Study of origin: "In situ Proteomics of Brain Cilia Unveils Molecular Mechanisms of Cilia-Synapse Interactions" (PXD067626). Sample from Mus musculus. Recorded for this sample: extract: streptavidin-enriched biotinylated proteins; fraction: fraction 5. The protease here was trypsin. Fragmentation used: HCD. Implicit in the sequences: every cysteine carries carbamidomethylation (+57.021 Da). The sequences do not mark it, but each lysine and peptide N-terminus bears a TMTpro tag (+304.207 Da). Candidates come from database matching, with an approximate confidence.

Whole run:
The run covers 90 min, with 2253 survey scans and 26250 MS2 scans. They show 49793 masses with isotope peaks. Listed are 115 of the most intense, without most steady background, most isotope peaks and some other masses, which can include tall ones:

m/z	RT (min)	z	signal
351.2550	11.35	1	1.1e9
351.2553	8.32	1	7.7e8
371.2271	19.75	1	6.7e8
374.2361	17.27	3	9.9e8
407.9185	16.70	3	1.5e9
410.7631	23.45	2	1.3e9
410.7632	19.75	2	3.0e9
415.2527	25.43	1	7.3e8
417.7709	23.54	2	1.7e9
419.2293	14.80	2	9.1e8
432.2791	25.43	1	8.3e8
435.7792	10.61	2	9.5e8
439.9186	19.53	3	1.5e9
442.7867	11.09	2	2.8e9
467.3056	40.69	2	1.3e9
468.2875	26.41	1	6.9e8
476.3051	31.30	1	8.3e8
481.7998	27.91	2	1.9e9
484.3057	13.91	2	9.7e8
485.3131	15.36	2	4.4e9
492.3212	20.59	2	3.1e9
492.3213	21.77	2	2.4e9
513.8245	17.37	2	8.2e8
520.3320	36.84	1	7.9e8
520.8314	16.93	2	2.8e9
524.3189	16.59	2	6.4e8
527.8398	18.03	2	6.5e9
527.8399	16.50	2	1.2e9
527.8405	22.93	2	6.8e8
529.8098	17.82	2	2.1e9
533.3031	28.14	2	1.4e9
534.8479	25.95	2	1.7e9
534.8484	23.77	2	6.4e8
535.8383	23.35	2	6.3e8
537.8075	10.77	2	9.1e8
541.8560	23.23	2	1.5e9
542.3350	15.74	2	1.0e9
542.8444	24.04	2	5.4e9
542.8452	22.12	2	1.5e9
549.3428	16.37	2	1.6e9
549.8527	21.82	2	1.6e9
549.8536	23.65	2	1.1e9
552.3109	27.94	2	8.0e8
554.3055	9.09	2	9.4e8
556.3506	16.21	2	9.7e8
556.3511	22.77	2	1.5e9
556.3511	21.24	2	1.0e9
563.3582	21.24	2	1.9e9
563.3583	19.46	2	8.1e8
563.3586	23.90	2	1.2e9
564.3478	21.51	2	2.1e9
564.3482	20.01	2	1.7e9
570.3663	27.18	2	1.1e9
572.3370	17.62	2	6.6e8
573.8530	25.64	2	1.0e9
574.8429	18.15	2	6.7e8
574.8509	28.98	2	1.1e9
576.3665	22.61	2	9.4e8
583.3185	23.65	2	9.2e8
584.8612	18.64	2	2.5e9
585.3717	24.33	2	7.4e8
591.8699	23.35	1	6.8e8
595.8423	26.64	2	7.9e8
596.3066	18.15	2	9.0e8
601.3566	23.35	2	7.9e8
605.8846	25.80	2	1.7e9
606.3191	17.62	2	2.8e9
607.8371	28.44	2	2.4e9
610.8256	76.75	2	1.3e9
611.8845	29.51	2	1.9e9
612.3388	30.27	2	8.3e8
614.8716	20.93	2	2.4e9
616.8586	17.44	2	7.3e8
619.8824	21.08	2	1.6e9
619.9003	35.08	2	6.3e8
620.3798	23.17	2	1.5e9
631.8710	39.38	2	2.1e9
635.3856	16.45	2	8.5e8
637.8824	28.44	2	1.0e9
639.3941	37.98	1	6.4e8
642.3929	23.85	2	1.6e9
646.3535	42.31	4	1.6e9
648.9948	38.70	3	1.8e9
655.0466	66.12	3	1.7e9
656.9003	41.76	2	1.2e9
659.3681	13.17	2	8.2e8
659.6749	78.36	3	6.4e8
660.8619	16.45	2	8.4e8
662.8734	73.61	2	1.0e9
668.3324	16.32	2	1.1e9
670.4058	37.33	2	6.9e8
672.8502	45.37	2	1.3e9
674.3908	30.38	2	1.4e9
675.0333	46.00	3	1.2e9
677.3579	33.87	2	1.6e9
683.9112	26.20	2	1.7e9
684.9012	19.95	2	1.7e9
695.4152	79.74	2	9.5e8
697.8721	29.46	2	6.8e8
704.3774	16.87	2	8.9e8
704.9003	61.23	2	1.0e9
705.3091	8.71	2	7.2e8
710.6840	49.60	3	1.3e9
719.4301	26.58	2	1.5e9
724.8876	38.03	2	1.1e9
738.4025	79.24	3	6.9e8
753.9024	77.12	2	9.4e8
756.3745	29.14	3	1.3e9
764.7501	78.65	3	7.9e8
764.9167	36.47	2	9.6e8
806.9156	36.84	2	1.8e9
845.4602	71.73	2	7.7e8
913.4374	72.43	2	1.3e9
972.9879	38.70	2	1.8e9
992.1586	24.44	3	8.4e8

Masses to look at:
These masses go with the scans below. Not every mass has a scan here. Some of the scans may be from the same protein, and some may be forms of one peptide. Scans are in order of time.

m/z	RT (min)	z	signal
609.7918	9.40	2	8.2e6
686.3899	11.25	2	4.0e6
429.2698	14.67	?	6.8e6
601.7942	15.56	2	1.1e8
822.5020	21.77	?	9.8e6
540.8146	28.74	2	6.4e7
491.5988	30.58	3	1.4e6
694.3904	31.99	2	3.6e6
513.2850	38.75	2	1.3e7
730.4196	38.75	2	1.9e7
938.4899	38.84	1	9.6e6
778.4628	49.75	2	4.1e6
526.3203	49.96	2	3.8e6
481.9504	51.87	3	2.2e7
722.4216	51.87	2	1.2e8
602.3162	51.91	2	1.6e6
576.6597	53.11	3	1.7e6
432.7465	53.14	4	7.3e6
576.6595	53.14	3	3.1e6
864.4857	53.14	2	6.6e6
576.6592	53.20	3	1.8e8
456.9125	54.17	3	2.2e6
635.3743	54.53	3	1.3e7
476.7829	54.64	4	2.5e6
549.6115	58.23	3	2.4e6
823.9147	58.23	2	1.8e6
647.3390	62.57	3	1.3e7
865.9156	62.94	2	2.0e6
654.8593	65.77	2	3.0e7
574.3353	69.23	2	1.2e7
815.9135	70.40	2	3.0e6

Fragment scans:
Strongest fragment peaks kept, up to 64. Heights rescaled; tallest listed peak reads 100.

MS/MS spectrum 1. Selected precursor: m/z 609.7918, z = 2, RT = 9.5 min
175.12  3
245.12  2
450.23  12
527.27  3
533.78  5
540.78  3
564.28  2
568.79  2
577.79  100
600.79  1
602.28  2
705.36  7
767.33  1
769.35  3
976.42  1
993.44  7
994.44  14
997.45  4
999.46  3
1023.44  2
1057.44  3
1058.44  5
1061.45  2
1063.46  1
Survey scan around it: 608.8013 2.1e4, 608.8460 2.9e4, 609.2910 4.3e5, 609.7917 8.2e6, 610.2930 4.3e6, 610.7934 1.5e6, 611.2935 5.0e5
Labelled peaks:
ion	m/z
y1 +R	175.12
y4 +STS	450.23
y7 +MAD	767.33
b4	769.35
y2-NH3	245.12
b4-CH4SO	705.36
precursor-CH4SO(2+)	577.79
precursor-H2O(2+)	600.79
Possible peptides:
  M[Oxidation]MADSTSR | fair, 70%

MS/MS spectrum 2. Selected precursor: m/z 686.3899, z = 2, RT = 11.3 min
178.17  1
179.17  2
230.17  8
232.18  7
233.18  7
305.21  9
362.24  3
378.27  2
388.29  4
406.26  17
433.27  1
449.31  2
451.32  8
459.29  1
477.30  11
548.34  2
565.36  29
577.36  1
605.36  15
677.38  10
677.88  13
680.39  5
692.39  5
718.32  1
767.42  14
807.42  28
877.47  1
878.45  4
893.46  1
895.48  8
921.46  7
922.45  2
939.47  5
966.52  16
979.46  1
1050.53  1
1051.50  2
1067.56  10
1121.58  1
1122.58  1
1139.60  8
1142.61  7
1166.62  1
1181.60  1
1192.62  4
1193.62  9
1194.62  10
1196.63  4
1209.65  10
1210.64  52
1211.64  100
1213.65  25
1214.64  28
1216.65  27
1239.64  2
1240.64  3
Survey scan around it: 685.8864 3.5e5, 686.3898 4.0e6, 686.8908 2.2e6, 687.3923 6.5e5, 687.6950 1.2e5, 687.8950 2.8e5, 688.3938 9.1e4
Labelled peaks:
ion	m/z
y1 +K	451.32
y2 +N	565.36
y3 +D	680.39
y4 +S	767.42
y5 +Q	895.48
y6 +A	966.52
b1 +T	406.26
b2 +A	477.30
b3 +Q	605.36
b4 +S	692.39
b5 +D	807.42
b6 +N	921.46
y2-NH3	548.34
y5-H2O	877.47
y5-NH3	878.45
b2-H2O	459.29
a1	378.27
a2	449.31
a3	577.36
a6	893.46
precursor-H2O(2+)	677.38
precursor-NH3(2+)	677.88
intact tag	305.21
Possible peptides:
  TAQSDNK | firm, 99%

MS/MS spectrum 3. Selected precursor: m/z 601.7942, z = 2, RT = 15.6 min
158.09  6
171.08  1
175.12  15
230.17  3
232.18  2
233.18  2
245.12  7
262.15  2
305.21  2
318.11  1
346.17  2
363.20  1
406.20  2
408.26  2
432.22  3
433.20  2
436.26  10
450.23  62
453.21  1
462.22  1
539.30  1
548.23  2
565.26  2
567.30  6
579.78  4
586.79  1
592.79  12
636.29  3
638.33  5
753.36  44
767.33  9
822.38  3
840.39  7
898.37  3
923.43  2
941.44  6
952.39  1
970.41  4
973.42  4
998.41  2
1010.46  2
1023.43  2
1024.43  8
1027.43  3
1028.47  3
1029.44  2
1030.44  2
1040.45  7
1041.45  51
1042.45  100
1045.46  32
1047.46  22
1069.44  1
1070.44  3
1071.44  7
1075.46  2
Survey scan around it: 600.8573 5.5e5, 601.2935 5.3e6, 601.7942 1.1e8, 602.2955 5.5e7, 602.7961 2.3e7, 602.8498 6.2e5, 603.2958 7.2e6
Labelled peaks:
ion	m/z
y1 +R	175.12
y2 +S	262.15
y3 +T	363.20
y4 +S	450.23
y5 +D	565.26
y6 +A	636.29
y7 +M	767.33
b1 +M	436.26
b2 +M	567.30
b3 +A	638.33
b4 +D	753.36
b5 +S	840.39
b6 +T	941.44
b7 +S	1028.47
y1-NH3	158.09
y2-NH3	245.12
y3-NH3	346.17
y4-H2O	432.22
y4-NH3	433.20
y5-NH3	548.23
b5-H2O	822.38
b6-H2O	923.43
b7-H2O	1010.46
a1	408.26
a2	539.30
precursor-H2O(2+)	592.79
internal MAD	318.11
intact tag	305.21
Possible peptides:
  MMADSTSR | firm, 99%

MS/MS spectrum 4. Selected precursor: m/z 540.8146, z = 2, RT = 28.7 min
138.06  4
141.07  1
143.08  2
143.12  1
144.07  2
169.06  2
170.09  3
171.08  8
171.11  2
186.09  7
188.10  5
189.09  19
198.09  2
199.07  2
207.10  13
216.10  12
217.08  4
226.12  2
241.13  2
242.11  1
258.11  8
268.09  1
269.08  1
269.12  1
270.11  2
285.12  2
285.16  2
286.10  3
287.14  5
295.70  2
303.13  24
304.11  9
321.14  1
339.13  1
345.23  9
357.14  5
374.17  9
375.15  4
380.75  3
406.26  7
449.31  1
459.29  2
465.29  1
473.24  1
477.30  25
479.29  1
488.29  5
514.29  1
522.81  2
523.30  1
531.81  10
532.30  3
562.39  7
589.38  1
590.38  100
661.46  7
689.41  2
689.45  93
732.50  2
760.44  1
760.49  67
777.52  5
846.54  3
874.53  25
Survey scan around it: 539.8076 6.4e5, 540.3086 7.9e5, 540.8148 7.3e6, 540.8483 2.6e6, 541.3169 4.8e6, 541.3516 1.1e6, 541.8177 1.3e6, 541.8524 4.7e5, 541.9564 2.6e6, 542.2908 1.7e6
Labelled peaks:
ion	m/z
y2 +TS	207.10
y3 +N	321.14
b1 +T	406.26
b2 +A	477.30
b3 +L	590.38
b4 +V	689.45
b5 +A	760.49
b6 +N	874.53
y2-H2O	189.09
y3-H2O	303.13
y3-NH3	304.11
y4-H2O	374.17
y4-NH3	375.15
y5-H2O	473.24
b2-H2O	459.29
a2	449.31
a3	562.39
a4	661.46
a5	732.50
a6	846.54
precursor-H2O(2+)	531.81
precursor-NH3(2+)	532.30
internal VA-CO	143.12
internal VA	171.11
internal AN	186.09
internal NT-CO	188.10
internal NT-H2O	198.09
internal NT	216.10
internal ANT-H2O	269.12
internal VAN	285.16
internal ANT	287.14
Possible peptides:
  TALVANTS | firm, 99%

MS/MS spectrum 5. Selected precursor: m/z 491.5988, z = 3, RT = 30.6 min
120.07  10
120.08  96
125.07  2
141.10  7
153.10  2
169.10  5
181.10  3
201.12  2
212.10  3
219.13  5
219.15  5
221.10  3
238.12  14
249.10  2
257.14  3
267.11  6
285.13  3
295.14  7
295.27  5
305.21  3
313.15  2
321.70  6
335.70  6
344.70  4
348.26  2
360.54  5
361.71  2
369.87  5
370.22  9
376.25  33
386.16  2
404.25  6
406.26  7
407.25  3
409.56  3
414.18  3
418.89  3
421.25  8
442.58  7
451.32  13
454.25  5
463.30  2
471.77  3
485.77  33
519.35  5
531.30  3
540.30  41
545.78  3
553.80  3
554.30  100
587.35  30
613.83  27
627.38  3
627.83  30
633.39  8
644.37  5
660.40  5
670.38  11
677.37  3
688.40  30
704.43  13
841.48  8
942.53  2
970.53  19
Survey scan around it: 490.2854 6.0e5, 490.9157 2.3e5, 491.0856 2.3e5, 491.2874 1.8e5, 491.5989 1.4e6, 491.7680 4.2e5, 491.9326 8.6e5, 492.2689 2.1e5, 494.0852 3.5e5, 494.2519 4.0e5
Labelled peaks:
ion	m/z
y1 +T	120.07
y2 +V	219.13
b1 +T	406.26
b2 +L	519.35
b3 +N	633.39
b4 +A	704.43
b5 +H	841.48
b5(2+)	421.25
b6 +E	970.53
b6(2+)	485.77
b7(2+) +H	554.30
b8(2+) +F	627.83
b9(2+) +V	677.37
y2-H2O	201.12
b7-NH3(2+)	545.78
a6	942.53
internal HE-H2O	249.10
internal HF-CO	257.14
internal HE	267.11
internal HF	285.13
internal EHF	414.18
immonium F	120.08
intact tag	305.21
Possible peptides:
  TLNAHEHFVT | firm, 99%

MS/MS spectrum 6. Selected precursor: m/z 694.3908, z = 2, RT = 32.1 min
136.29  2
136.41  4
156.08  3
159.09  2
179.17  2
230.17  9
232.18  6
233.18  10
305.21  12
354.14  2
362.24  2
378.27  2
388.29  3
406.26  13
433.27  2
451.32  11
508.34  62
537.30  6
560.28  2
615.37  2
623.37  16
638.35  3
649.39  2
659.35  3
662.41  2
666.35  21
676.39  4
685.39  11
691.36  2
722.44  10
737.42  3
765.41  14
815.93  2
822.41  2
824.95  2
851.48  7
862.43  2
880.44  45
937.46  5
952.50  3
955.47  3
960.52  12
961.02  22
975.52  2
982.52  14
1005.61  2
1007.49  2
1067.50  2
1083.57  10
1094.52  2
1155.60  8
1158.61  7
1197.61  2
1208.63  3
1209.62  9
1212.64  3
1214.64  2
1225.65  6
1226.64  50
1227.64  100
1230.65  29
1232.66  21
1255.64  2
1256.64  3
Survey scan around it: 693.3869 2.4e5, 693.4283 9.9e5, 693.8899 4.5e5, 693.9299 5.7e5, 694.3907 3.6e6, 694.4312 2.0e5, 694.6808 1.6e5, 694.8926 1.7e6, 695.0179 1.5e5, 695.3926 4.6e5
Labelled peaks:
ion	m/z
y1 +K	451.32
y2 +G	508.34
y3 +D	623.37
y4 +V	722.44
y5 +E	851.48
y6 +M	982.52
b1 +T	406.26
b2 +M	537.30
b3 +E	666.35
b4 +V	765.41
b5 +D	880.44
b6 +G	937.46
b5-H2O	862.43
a1	378.27
a3	638.35
a4	737.42
precursor-H2O(2+)	685.39
intact tag	305.21
Possible peptides:
  TMEVDGK | firm, 99%

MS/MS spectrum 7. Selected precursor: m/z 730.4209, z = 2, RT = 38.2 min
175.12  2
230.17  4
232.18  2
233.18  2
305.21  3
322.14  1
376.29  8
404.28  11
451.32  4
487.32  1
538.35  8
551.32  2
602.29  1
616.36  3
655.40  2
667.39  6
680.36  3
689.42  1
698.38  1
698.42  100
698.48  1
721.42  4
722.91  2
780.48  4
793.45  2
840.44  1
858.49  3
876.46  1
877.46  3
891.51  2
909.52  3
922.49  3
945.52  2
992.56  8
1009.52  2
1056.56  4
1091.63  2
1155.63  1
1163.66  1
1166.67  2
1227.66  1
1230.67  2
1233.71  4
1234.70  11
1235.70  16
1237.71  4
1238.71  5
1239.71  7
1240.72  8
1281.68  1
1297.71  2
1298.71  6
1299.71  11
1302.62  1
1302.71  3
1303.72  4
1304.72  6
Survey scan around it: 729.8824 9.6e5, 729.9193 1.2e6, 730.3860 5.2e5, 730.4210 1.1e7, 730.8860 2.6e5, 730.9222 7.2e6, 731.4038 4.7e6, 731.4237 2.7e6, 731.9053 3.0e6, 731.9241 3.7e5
Labelled peaks:
ion	m/z
y1 +K	451.32
y2 +S	538.35
y3 +E	667.39
y4 +L	780.48
y5 +E	909.52
y6 +M[Oxidation]	1056.56
b1 +V	404.28
b2 +M[Oxidation]	551.32
b3 +E	680.36
b4 +L	793.45
b5 +E	922.49
b6 +S	1009.52
y5-H2O	891.51
y6-CH4SO	992.56
b2-CH4SO	487.32
b3-CH4SO	616.36
b5-CH4SO	858.49
b6-CH4SO	945.52
a1	376.29
precursor-CH4SO(2+)	698.42
precursor-H2O(2+)	721.42
intact tag	305.21
Possible peptides:
  VM[Oxidation]ELESK | firm, 99%

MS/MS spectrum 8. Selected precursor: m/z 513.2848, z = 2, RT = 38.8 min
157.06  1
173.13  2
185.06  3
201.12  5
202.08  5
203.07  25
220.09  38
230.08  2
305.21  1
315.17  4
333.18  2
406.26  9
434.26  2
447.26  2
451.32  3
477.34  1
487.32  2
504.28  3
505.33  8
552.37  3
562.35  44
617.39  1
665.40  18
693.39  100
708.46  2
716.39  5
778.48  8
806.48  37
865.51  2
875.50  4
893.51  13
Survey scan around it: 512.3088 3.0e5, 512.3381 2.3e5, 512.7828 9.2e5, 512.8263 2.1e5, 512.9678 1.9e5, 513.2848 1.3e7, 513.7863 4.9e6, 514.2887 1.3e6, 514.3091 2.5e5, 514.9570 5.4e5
Labelled peaks:
ion	m/z
y2 +SN	220.09
y3 +L	333.18
b1 +T	406.26
b2 +V	505.33
b3 +G	562.35
b4 +M	693.39
b5 +L	806.48
b6 +S	893.51
y2-H2O	202.08
y2-NH3	203.07
y3-H2O	315.17
b2-H2O	487.32
b6-H2O	875.50
a2	477.34
a4	665.40
a5	778.48
a6	865.51
precursor-H2O(2+)	504.28
internal LS-CO	173.13
internal LS	201.12
intact tag	305.21
Possible peptides:
  TVGMLSN | firm, 99%

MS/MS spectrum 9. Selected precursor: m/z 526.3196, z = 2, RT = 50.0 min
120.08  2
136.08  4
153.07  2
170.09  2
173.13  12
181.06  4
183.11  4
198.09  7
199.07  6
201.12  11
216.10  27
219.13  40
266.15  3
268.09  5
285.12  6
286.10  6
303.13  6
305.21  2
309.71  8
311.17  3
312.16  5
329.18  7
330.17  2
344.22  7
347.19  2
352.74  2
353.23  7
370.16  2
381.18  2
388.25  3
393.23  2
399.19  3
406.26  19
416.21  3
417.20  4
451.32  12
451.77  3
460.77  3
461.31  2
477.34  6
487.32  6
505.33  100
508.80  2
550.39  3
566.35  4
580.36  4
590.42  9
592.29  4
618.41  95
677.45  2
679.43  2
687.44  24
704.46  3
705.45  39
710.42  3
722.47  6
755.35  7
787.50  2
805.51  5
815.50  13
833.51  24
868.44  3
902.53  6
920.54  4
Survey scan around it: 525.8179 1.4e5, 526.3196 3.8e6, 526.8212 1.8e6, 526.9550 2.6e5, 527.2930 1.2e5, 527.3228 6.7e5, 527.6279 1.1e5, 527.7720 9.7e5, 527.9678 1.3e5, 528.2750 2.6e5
Labelled peaks:
ion	m/z
y2 +SL	219.13
y3 +Q	347.19
b1 +T	406.26
b2 +V	505.33
b3 +I	618.41
b4 +S	705.45
b5 +Q	833.51
b6 +S	920.54
y2-H2O	201.12
y3-H2O	329.18
y3-NH3	330.17
y4-H2O	416.21
y4-NH3	417.20
b2-H2O	487.32
b4-H2O	687.44
b5-H2O	815.50
b6-H2O	902.53
a2	477.34
a3	590.42
a4	677.45
a5	805.51
internal SQ-H2O	198.09
internal SQ	216.10
internal SQS-H2O	285.12
internal SQS	303.13
intact tag	305.21
Possible peptides:
  TVISQSL | good, 85%
  TVLSQSL | speculative, 10%

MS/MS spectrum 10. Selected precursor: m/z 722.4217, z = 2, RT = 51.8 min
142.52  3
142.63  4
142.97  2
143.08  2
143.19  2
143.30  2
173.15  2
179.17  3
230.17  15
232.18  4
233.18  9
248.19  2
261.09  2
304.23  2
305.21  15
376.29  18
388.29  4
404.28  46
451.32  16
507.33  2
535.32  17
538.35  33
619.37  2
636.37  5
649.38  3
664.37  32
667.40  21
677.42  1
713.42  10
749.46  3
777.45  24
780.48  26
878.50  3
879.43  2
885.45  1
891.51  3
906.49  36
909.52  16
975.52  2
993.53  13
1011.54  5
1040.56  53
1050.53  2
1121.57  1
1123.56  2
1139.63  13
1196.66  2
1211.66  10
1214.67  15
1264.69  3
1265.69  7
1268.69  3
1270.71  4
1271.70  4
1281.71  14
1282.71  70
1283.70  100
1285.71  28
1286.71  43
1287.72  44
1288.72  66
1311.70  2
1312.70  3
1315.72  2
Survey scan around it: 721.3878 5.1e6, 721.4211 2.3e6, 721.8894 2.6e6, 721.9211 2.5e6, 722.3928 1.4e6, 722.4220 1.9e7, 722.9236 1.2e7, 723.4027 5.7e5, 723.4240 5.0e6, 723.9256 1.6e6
Relative to scan 7, this peptide measures about 16.00 Da lighter. The peaks in common include that scan's b1, y1, y2, y3, y4 and y5. Moved by the same mass: scan 7's b2 to 535.32, b3 to 664.37, b4 to 777.45, b5 to 906.49, b6 to 993.53.
Labelled peaks:
ion	m/z
y1 +K	451.32
y2 +S	538.35
y3 +E	667.40
y4 +L	780.48
y5 +E	909.52
y6 +M	1040.56
b1 +V	404.28
b2 +M	535.32
b3 +E	664.37
b4 +L	777.45
b5 +E	906.49
b6 +S	993.53
y3-H2O	649.38
y5-H2O	891.51
b6-H2O	975.52
a1	376.29
a2	507.33
a3	636.37
a4	749.46
a5	878.50
precursor-H2O(2+)	713.42
internal ME	261.09
intact tag	305.21
Possible peptides:
  VMELESK | firm, 99%

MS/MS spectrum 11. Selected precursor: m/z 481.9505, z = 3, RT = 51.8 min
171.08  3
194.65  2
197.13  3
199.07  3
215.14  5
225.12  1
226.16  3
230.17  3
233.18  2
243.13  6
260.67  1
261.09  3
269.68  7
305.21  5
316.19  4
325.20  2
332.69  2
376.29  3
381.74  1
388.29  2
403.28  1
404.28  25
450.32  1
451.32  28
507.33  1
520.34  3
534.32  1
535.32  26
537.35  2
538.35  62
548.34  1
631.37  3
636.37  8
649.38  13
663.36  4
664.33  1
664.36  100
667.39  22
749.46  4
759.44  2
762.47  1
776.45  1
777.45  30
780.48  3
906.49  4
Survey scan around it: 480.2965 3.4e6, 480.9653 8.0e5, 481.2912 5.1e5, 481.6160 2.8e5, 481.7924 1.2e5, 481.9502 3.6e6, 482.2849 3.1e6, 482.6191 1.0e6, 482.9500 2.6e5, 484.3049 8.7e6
Same neutral mass as scan 10, at another charge and at about the same time. Shared peaks include that scan's b2, b3, b4, b5, y1, y2, y3 and y4.
Labelled peaks:
ion	m/z
y1 +K	451.32
y1(2+)	226.16
y2 +S	538.35
y2(2+)	269.68
y3 +E	667.39
y4 +L	780.48
b1 +V	404.28
b2 +M	535.32
b3 +E	664.36
b4 +L	777.45
b5 +E	906.49
y2-H2O	520.34
y2-H2O(2+)	260.67
y3-H2O	649.38
y3-H2O(2+)	325.20
y4-H2O	762.47
y4-H2O(2+)	381.74
b4-H2O	759.44
a1	376.29
a2	507.33
a3	636.37
a4	749.46
internal EL-CO	215.14
internal EL-H2O	225.12
internal EL	243.13
internal ME	261.09
intact tag	305.21
Possible peptides:
  VMELESK | firm, 99%

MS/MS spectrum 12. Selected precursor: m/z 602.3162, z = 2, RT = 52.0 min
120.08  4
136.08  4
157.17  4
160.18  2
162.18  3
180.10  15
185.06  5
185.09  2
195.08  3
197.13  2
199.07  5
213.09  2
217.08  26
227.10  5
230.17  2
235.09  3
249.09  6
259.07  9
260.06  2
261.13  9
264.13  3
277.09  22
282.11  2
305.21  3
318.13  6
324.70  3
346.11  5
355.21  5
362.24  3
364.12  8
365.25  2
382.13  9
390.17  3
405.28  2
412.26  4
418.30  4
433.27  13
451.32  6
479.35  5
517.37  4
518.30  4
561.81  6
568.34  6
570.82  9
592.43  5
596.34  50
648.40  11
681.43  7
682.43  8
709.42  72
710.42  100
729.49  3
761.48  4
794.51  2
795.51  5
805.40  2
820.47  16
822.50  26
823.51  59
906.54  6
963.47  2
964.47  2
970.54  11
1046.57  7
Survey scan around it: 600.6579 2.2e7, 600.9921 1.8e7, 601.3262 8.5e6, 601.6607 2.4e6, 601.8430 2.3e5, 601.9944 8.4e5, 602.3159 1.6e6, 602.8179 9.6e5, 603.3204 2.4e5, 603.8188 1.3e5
Labelled peaks:
ion	m/z
y2 +ES	235.09
y3 +M[Oxidation]	382.13
b1 +G	362.24
b2 +A	433.27
b3 +Y	596.34
b4 +L	709.42
b5 +L	822.50
y2-H2O	217.08
y3-CH4SO	318.13
y3-H2O	364.12
a2	405.28
a3	568.34
a4	681.43
a5	794.51
internal LM[Oxidation]E	390.17
immonium Y	136.08
intact tag	305.21
Possible peptides:
  GAYLLM[Oxidation]ES | firm, 99%

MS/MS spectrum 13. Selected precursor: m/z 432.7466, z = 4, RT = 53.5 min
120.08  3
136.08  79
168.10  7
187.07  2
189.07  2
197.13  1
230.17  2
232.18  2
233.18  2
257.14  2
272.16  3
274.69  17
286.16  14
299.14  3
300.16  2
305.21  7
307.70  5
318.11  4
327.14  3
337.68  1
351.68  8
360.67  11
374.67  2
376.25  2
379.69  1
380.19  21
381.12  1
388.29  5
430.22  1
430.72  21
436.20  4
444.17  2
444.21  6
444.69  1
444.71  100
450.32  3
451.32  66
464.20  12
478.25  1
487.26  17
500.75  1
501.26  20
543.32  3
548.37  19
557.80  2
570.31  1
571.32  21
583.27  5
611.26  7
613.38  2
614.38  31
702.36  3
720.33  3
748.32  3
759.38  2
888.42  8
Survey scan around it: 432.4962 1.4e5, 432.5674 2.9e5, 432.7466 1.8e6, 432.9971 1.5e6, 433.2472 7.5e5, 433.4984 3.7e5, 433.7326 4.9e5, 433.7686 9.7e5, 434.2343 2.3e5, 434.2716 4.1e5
Labelled peaks:
ion	m/z
y1 +K	451.32
y2 +Y	614.38
y2(2+)	307.70
b2 +EH	571.32
b2(2+)	286.16
b3 +M	702.36
b3(2+)	351.68
b4 +G	759.38
b4(2+)	380.19
b5 +E	888.42
b5(2+)	444.71
b6(2+) +I	501.26
b7(2+) +L	557.80
a2	543.32
internal GE	187.07
internal MG	189.07
internal GEI	300.16
internal MGE	318.11
immonium Y	136.08
intact tag	305.21
Possible peptides:
  EHMGEILYK | firm, 99%

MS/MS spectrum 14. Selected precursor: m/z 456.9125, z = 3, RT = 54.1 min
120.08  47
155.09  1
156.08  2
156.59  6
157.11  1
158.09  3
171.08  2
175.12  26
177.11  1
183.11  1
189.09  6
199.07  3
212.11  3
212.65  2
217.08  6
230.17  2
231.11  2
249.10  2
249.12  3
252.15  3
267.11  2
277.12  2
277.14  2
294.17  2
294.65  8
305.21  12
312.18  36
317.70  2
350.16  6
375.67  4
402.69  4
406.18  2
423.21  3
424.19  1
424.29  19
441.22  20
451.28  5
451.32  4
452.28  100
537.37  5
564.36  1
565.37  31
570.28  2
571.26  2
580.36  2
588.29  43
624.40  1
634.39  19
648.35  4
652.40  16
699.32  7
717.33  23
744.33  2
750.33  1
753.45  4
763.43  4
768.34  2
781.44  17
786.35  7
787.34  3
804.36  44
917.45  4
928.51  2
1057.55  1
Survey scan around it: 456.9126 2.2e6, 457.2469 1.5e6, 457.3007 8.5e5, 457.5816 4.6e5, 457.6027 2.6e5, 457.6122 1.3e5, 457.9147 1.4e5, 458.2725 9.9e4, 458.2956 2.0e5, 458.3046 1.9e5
Labelled peaks:
ion	m/z
y1 +R	175.12
y2 +H	312.18
y2(2+)	156.59
y3 +E	441.22
y4 +F	588.29
y4(2+)	294.65
y5 +E	717.33
y6 +S	804.36
y6(2+)	402.69
y7 +I	917.45
b1 +F	452.28
b2 +I	565.37
b3 +S	652.40
b4 +E	781.44
b5 +F	928.51
b6 +E	1057.55
y1-H2O	157.11
y1-NH3	158.09
y2-H2O	294.17
y3-H2O	423.21
y3-NH3	424.19
y3-H2O(2+)	212.11
y4-H2O	570.28
y4-NH3	571.26
y5-H2O	699.32
y5-H2O(2+)	350.16
y6-H2O	786.35
y6-NH3	787.34
b3-H2O	634.39
b4-H2O	763.43
a1	424.29
a2	537.37
a3	624.40
a4	753.45
internal SE-CO	189.09
internal SE-H2O	199.07
internal SE	217.08
internal EH-H2O	249.10
internal EF-CO	249.12
internal EH	267.11
internal EF	277.12
immonium F	120.08
intact tag	305.21
Possible peptides:
  FISEFEHR | firm, 99%

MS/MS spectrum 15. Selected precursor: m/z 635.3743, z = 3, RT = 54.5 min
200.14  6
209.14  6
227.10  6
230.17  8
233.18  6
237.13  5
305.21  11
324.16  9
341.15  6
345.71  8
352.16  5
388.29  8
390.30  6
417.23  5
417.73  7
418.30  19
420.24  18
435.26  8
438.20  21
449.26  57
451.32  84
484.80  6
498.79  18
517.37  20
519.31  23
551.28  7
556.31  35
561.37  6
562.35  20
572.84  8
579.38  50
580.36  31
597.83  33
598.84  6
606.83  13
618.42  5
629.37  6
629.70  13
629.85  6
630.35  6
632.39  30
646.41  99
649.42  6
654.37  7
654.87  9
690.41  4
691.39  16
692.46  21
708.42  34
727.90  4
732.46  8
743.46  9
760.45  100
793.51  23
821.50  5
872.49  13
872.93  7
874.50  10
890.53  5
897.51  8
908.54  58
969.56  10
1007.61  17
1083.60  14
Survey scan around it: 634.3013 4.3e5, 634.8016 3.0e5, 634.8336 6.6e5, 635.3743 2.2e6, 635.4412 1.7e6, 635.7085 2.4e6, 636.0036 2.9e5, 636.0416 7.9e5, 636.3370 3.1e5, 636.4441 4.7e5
Labelled peaks:
ion	m/z
y1 +K	451.32
y2 +Q	579.38
y3 +I	692.46
y4 +T	793.51
y5 +D	908.54
y6 +V	1007.61
y7(2+) +H	572.84
b1 +D	420.24
b2 +V	519.31
b3 +L	632.39
b4 +Q	760.45
b5 +H	897.51
b5(2+)	449.26
b6(2+) +V	498.79
b7(2+) +D	556.31
b8(2+) +T	606.83
y2-H2O	561.37
y2-NH3	562.35
y5-H2O	890.53
b8-H2O(2+)	597.83
b9-H2O(2+)	654.37
a4	732.46
precursor-H2O(3+)	629.37
precursor-NH3(3+)	629.70
internal HV-CO	209.14
internal HV	237.13
internal HVD	352.16
intact tag	305.21
b9-H2O(2+) M+1	654.87
Possible peptides:
  DVLQHVDTIQK | firm, 99%

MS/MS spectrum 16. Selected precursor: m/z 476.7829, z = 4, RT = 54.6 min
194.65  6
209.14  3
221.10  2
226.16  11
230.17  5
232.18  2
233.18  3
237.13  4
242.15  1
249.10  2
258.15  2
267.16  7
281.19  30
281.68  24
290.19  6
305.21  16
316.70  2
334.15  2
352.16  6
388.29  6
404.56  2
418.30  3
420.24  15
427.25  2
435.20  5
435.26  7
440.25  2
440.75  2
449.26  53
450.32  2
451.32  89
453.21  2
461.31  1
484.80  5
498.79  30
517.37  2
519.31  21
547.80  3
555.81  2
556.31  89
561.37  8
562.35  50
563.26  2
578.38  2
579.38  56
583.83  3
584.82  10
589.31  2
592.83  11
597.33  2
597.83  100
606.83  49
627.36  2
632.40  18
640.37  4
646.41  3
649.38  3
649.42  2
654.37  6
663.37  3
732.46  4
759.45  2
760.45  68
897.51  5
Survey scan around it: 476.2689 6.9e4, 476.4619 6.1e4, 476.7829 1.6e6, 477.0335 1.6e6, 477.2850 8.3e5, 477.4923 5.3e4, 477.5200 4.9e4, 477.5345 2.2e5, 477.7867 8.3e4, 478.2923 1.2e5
Same neutral mass as scan 15, in a different charge state and at about the same time. The peaks in common include that scan's b4, b5, b5(2+), b6(2+), b7(2+), b8(2+), y1 and y2.
Labelled peaks:
ion	m/z
y1 +K	451.32
y1(2+)	226.16
y2 +Q	579.38
y2(2+)	290.19
b1 +D	420.24
b2 +V	519.31
b3 +L	632.40
b4 +Q	760.45
b5 +H	897.51
b5(2+)	449.26
b6(2+) +V	498.79
b7(2+) +D	556.31
b8(2+) +T	606.83
b9(2+) +I	663.37
y2-H2O	561.37
y2-NH3	562.35
y2-NH3(2+)	281.68
b5-H2O(2+)	440.25
b5-NH3(2+)	440.75
b7-NH3(2+)	547.80
b8-H2O(2+)	597.83
b9-H2O(2+)	654.37
a4	732.46
internal HV-CO	209.14
internal HV	237.13
internal LQ	242.15
internal HVD	352.16
internal HVDT	453.21
intact tag	305.21
Possible peptides:
  DVLQHVDTIQK | firm, 99%

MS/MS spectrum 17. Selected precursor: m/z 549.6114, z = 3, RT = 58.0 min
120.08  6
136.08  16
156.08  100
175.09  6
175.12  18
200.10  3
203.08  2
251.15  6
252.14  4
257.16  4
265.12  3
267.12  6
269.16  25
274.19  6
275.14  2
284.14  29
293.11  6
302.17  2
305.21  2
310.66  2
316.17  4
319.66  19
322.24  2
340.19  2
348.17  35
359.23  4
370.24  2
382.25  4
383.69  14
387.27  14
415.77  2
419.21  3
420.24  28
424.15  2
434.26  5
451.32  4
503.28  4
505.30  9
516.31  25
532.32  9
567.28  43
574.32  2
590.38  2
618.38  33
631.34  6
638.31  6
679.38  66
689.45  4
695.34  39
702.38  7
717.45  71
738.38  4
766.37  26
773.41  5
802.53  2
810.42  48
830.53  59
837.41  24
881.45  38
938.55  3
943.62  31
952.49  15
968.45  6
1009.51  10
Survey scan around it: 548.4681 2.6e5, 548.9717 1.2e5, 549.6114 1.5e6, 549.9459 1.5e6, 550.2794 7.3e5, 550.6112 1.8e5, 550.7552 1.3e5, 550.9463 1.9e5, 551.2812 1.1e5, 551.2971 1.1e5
Labelled peaks:
ion	m/z
y1 +R	175.12
y2 +V	274.19
y3 +L	387.27
y4 +E	516.31
y5 +Y	679.38
y5(2+)	340.19
y6 +M	810.42
y7 +A	881.45
y8 +A	952.49
y9 +G	1009.51
b1 +D	420.24
b2 +M[Oxidation]	567.28
b3 +A	638.31
b4 +G	695.34
b5 +A	766.37
b6 +A	837.41
b7 +M	968.45
y2-NH3	257.16
y3-NH3	370.24
b2-CH4SO	503.28
b3-CH4SO	574.32
b4-CH4SO	631.34
b5-CH4SO	702.38
b6-CH4SO	773.41
a5	738.38
internal AM-CO	175.09
internal AGA	200.10
internal AM	203.08
internal YE-CO	265.12
internal YE	293.11
internal MYE	424.15
immonium Y	136.08
intact tag	305.21
Possible peptides:
  DM[Oxidation]AGAAMYELVR | firm, 99%

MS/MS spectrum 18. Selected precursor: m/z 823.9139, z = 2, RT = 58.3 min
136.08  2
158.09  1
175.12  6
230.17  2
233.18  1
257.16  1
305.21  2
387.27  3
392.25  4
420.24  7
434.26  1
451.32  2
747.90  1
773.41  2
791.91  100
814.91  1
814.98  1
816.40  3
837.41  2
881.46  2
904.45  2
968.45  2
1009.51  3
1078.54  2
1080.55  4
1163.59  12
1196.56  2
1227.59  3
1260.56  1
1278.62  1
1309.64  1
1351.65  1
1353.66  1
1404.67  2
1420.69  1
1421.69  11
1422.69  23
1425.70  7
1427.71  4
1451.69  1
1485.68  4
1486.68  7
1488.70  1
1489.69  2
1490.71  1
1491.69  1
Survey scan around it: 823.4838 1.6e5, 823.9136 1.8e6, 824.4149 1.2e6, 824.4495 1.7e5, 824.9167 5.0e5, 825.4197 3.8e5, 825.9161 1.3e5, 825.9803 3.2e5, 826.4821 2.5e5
The same neutral mass as scan 17, at another charge and at about the same time. Shared peaks include that scan's b1, b6, b7, y1, y3, y7 and y9.
Labelled peaks:
ion	m/z
y1 +R	175.12
y3 +LV	387.27
y7	881.46
y9 +GA	1009.51
y10 +A	1080.55
y11 +M[Oxidation]	1227.59
b1 +D	420.24
b6	837.41
b7 +M	968.45
b9 +YE	1260.56
y1-NH3	158.09
y2-NH3	257.16
y11-CH4SO	1163.59
b6-CH4SO	773.41
b7-CH4SO	904.45
b9-CH4SO	1196.56
b10-CH4SO	1309.64
a1	392.25
precursor-CH4SO(2+)	791.91
precursor-H2O(2+)	814.91
immonium Y	136.08
intact tag	305.21
Possible peptides:
  DM[Oxidation]AGAAMYELVR | firm, 99%

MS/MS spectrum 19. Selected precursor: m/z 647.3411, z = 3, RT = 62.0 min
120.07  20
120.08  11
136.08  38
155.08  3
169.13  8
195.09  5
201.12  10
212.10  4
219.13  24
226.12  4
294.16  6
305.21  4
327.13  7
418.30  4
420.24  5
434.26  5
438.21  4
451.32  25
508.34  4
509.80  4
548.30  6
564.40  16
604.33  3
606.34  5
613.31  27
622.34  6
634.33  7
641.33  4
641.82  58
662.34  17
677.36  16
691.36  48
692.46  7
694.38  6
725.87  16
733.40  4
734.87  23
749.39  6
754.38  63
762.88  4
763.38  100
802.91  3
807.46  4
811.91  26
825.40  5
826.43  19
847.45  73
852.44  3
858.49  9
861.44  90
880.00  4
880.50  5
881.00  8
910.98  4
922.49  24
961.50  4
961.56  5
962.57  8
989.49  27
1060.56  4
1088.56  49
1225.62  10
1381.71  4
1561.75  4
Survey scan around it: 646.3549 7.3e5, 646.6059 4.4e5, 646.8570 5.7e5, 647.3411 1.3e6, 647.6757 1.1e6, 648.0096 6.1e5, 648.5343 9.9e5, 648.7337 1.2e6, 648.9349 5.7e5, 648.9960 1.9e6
Labelled peaks:
ion	m/z
y1 +T	120.07
y2 +V	219.13
b1 +E	434.26
b3 +ST	622.34
b5 +FG	826.43
b6 +Y	989.49
b7 +V	1088.56
b8 +H	1225.62
b8(2+)	613.31
b9(2+) +G	641.82
b10 +V	1381.71
b10(2+)	691.36
b11(2+) +S	734.87
b12(2+) +G	763.38
b13(2+) +P	811.91
b14(2+) +V	861.44
b15(2+) +V	910.98
y2-H2O	201.12
b3-H2O	604.33
b11-H2O(2+)	725.87
b12-H2O(2+)	754.38
b13-H2O(2+)	802.91
b14-H2O(2+)	852.44
a7	1060.56
internal GP	155.08
internal HG	195.09
internal VHG	294.16
immonium F	120.08
immonium Y	136.08
intact tag	305.21
Possible peptides:
  ESTFGYVHGVSGPVVT | firm, 99%

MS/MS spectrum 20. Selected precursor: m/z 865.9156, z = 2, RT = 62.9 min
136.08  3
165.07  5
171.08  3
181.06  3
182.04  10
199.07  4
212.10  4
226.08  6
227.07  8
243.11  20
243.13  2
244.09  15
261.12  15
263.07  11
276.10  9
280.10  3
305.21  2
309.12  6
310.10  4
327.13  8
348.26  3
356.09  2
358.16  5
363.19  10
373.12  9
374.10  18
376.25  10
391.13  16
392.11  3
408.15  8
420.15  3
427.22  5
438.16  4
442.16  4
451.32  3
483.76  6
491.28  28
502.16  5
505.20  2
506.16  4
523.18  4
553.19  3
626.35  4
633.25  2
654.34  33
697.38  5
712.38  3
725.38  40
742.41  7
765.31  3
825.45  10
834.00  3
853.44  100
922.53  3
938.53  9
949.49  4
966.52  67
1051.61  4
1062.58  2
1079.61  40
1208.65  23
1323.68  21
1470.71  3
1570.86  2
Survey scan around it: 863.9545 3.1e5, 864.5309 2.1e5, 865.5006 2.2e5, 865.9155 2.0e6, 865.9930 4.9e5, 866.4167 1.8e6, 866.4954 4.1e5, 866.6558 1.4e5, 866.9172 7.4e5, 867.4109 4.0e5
Labelled peaks:
ion	m/z
y2 +QN	261.12
y3 +M[Oxidation]	408.15
y4 +D	523.18
y6 +LE	765.31
b1 +A	376.25
b2 +D	491.28
b3 +Y	654.34
b4 +A	725.38
b5 +Q	853.44
b6 +L	966.52
b7 +L	1079.61
b8 +E	1208.65
b9 +D	1323.68
b10 +M[Oxidation]	1470.71
y2-H2O	243.11
y2-NH3	244.09
y3-NH3	391.13
y4-NH3	506.16
b6-NH3	949.49
b7-NH3	1062.58
a1	348.26
a3	626.35
a4	697.38
a6	938.53
a7	1051.61
internal LE	243.13
internal DM[Oxidation]	263.07
internal M[Oxidation]Q	276.10
internal LED	358.16
internal EDM[Oxidation]-H2O	374.10
internal EDM[Oxidation]	392.11
internal LEDM[Oxidation]	505.20
immonium Y	136.08
intact tag	305.21
Possible peptides:
  ADYAQLLEDM[Oxidation]QN | firm, 99%

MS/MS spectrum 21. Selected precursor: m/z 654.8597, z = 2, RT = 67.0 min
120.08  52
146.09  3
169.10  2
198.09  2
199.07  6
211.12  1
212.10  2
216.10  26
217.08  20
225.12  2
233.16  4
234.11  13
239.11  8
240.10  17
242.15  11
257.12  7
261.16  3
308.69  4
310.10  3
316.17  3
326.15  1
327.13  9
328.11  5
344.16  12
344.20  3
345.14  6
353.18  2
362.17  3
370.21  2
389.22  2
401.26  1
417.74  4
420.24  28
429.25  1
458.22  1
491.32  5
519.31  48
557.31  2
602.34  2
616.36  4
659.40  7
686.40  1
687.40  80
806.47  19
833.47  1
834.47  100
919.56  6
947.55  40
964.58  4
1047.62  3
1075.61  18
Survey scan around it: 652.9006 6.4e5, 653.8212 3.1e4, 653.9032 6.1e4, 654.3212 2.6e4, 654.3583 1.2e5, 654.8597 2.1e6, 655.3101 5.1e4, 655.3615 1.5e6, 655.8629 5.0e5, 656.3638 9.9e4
Labelled peaks:
ion	m/z
y2 +QS	234.11
y3 +Q	362.17
b1 +D	420.24
b2 +V	519.31
b3 +P	616.36
b4 +A	687.40
b5 +F	834.47
b6 +L	947.55
b7 +Q	1075.61
y2-H2O	216.10
y2-NH3	217.08
y3-H2O	344.16
y3-NH3	345.14
y4-NH3	458.22
a2	491.32
a4	659.40
a5	806.47
a6	919.56
a7	1047.62
internal PA	169.10
internal FL-CO	233.16
internal LQ	242.15
internal QQ	257.12
internal FL	261.16
internal PAF	316.17
internal LQQ	370.21
internal FLQ	389.22
internal PAFL	429.25
internal PAFLQ	557.31
immonium F	120.08
Possible peptides:
  DVPAFLQQS | firm, 99%

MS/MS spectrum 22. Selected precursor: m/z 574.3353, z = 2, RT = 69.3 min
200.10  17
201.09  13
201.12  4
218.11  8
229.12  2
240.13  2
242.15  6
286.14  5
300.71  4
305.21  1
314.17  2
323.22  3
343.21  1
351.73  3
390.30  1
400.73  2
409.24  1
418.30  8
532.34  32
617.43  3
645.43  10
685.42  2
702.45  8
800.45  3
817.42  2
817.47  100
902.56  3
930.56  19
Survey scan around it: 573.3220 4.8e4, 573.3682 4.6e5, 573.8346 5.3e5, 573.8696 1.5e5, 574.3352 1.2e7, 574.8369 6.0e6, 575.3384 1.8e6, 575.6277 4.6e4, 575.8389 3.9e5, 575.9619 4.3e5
Labelled peaks:
ion	m/z
y2 +QA	218.11
b1 +L	418.30
b2 +N	532.34
b3 +I	645.43
b4 +G	702.45
b5 +D	817.47
b6 +L	930.56
y2-H2O	200.10
y2-NH3	201.09
y3-NH3	314.17
b4-NH3	685.42
b5-NH3	800.45
a1	390.30
a3	617.43
a6	902.56
internal DL-CO	201.12
internal DL	229.12
internal LQ	242.15
internal IGD	286.14
intact tag	305.21
Possible peptides:
  LNIGDLQA | firm, 99%

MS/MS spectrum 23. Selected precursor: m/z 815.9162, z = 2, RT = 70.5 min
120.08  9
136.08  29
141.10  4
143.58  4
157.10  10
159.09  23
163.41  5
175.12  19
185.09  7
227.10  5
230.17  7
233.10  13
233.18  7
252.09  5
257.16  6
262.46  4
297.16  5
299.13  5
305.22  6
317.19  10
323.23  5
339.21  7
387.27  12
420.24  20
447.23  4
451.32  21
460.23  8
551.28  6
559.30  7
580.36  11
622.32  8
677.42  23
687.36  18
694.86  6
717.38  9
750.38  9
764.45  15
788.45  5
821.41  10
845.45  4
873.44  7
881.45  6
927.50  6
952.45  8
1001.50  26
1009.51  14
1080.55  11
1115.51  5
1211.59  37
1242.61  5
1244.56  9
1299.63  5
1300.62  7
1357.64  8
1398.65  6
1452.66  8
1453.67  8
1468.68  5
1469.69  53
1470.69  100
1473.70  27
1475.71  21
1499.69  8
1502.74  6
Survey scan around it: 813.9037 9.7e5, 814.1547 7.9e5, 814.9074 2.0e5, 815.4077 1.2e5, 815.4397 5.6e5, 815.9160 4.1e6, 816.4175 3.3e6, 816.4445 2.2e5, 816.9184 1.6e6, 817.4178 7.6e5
Relative to scan 17, this peptide measures about 15.99 Da lighter. Shared peaks include that scan's b1, y1, y3, y7 and y9. Moved by the same mass: scan 17's b2 to 551.28, b3 to 622.32, b5 to 750.38, b6 to 821.41, b7 to 952.45.
Labelled peaks:
ion	m/z
y1 +R	175.12
y3 +LV	387.27
y7	881.45
y9 +GA	1009.51
y10 +A	1080.55
y11 +M	1211.59
b1 +D	420.24
b2 +M	551.28
b3 +A	622.32
b5 +GA	750.38
b6 +A	821.41
b7 +M	952.45
b8 +Y	1115.51
b9 +E	1244.56
b10 +L	1357.64
y2-NH3	257.16
immonium Y	136.08
intact tag	305.22
Possible peptides:
  DMAGAAMYELVR | firm, 99%

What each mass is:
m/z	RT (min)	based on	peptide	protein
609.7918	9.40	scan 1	M[Oxidation]MADSTSR (uncertain)	Atp6v1a, if the peptide is right
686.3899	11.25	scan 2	TAQSDNK	Atp6v1a
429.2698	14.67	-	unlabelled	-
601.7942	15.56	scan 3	MMADSTSR	Atp6v1a
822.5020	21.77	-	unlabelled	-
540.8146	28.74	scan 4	TALVANTS	Atp6v1a
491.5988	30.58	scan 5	TLNAHEHFVT	Pafah1b1
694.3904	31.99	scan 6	TMEVDGK	Atp6v1a
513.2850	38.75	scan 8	TVGMLSN	Atp6v1a
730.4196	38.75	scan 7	VM[Oxidation]ELESK	Pafah1b1
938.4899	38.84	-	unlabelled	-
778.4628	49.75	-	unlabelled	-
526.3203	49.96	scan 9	TVISQSL	Atp6v1a (or a close relative)
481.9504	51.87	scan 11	VMELESK	Pafah1b1
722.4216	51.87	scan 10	VMELESK	Pafah1b1
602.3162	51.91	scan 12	GAYLLM[Oxidation]ES	Mgll
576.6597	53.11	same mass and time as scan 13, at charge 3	EHMGEILYK	Atp6v1a
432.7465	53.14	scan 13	EHMGEILYK	Atp6v1a
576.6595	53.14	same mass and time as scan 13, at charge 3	EHMGEILYK	Atp6v1a
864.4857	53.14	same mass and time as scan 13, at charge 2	EHMGEILYK	Atp6v1a
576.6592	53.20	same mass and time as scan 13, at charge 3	EHMGEILYK	Atp6v1a
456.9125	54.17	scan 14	FISEFEHR	Psmd13
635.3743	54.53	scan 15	DVLQHVDTIQK	Mgll
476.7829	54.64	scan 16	DVLQHVDTIQK	Mgll
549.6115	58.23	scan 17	DM[Oxidation]AGAAMYELVR	Atp6v1a
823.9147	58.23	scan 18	DM[Oxidation]AGAAMYELVR	Atp6v1a
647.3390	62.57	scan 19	ESTFGYVHGVSGPVVT	Atp6v1a
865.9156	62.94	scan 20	ADYAQLLEDM[Oxidation]QN	Atp6v1a
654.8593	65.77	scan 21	DVPAFLQQS	Psmd13
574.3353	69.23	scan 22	LNIGDLQA	Psmd13
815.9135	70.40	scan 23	DMAGAAMYELVR	Atp6v1a

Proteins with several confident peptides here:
- Scans 2, 3, 4, 6, 8, 9, 13, 17, 18, 19, 20 and 23: 10 peptides of V-type proton ATPase catalytic subunit A (Atp6v1a, P50516). These scans cover residues 15-30, 33-44, 257-263, 295-301, 309-316, 346-353, 537-543, 558-564, 572-580 and 599-610 of its 617 residues. 1 of the peptides could also come from a close relative. Scan 1 may belong here too.
- Scans 5, 7, 10 and 11: 2 peptides of Platelet-activating factor acetylhydrolase IB subunit beta (Pafah1b1, P63005). These scans cover residues 65-71 and 375-384 of its 410 residues.
- Scans 12, 15 and 16: 2 peptides of Monoglyceride lipase (Mgll, O35678). These scans cover residues 99-109 and 246-253 of its 303 residues.
- Scans 14, 21 and 22: 3 peptides of 26S proteasome non-ATPase regulatory subunit 13 (Psmd13, Q9WVJ2). These scans cover residues 3-11, 63-70 and 123-130 of its 376 residues.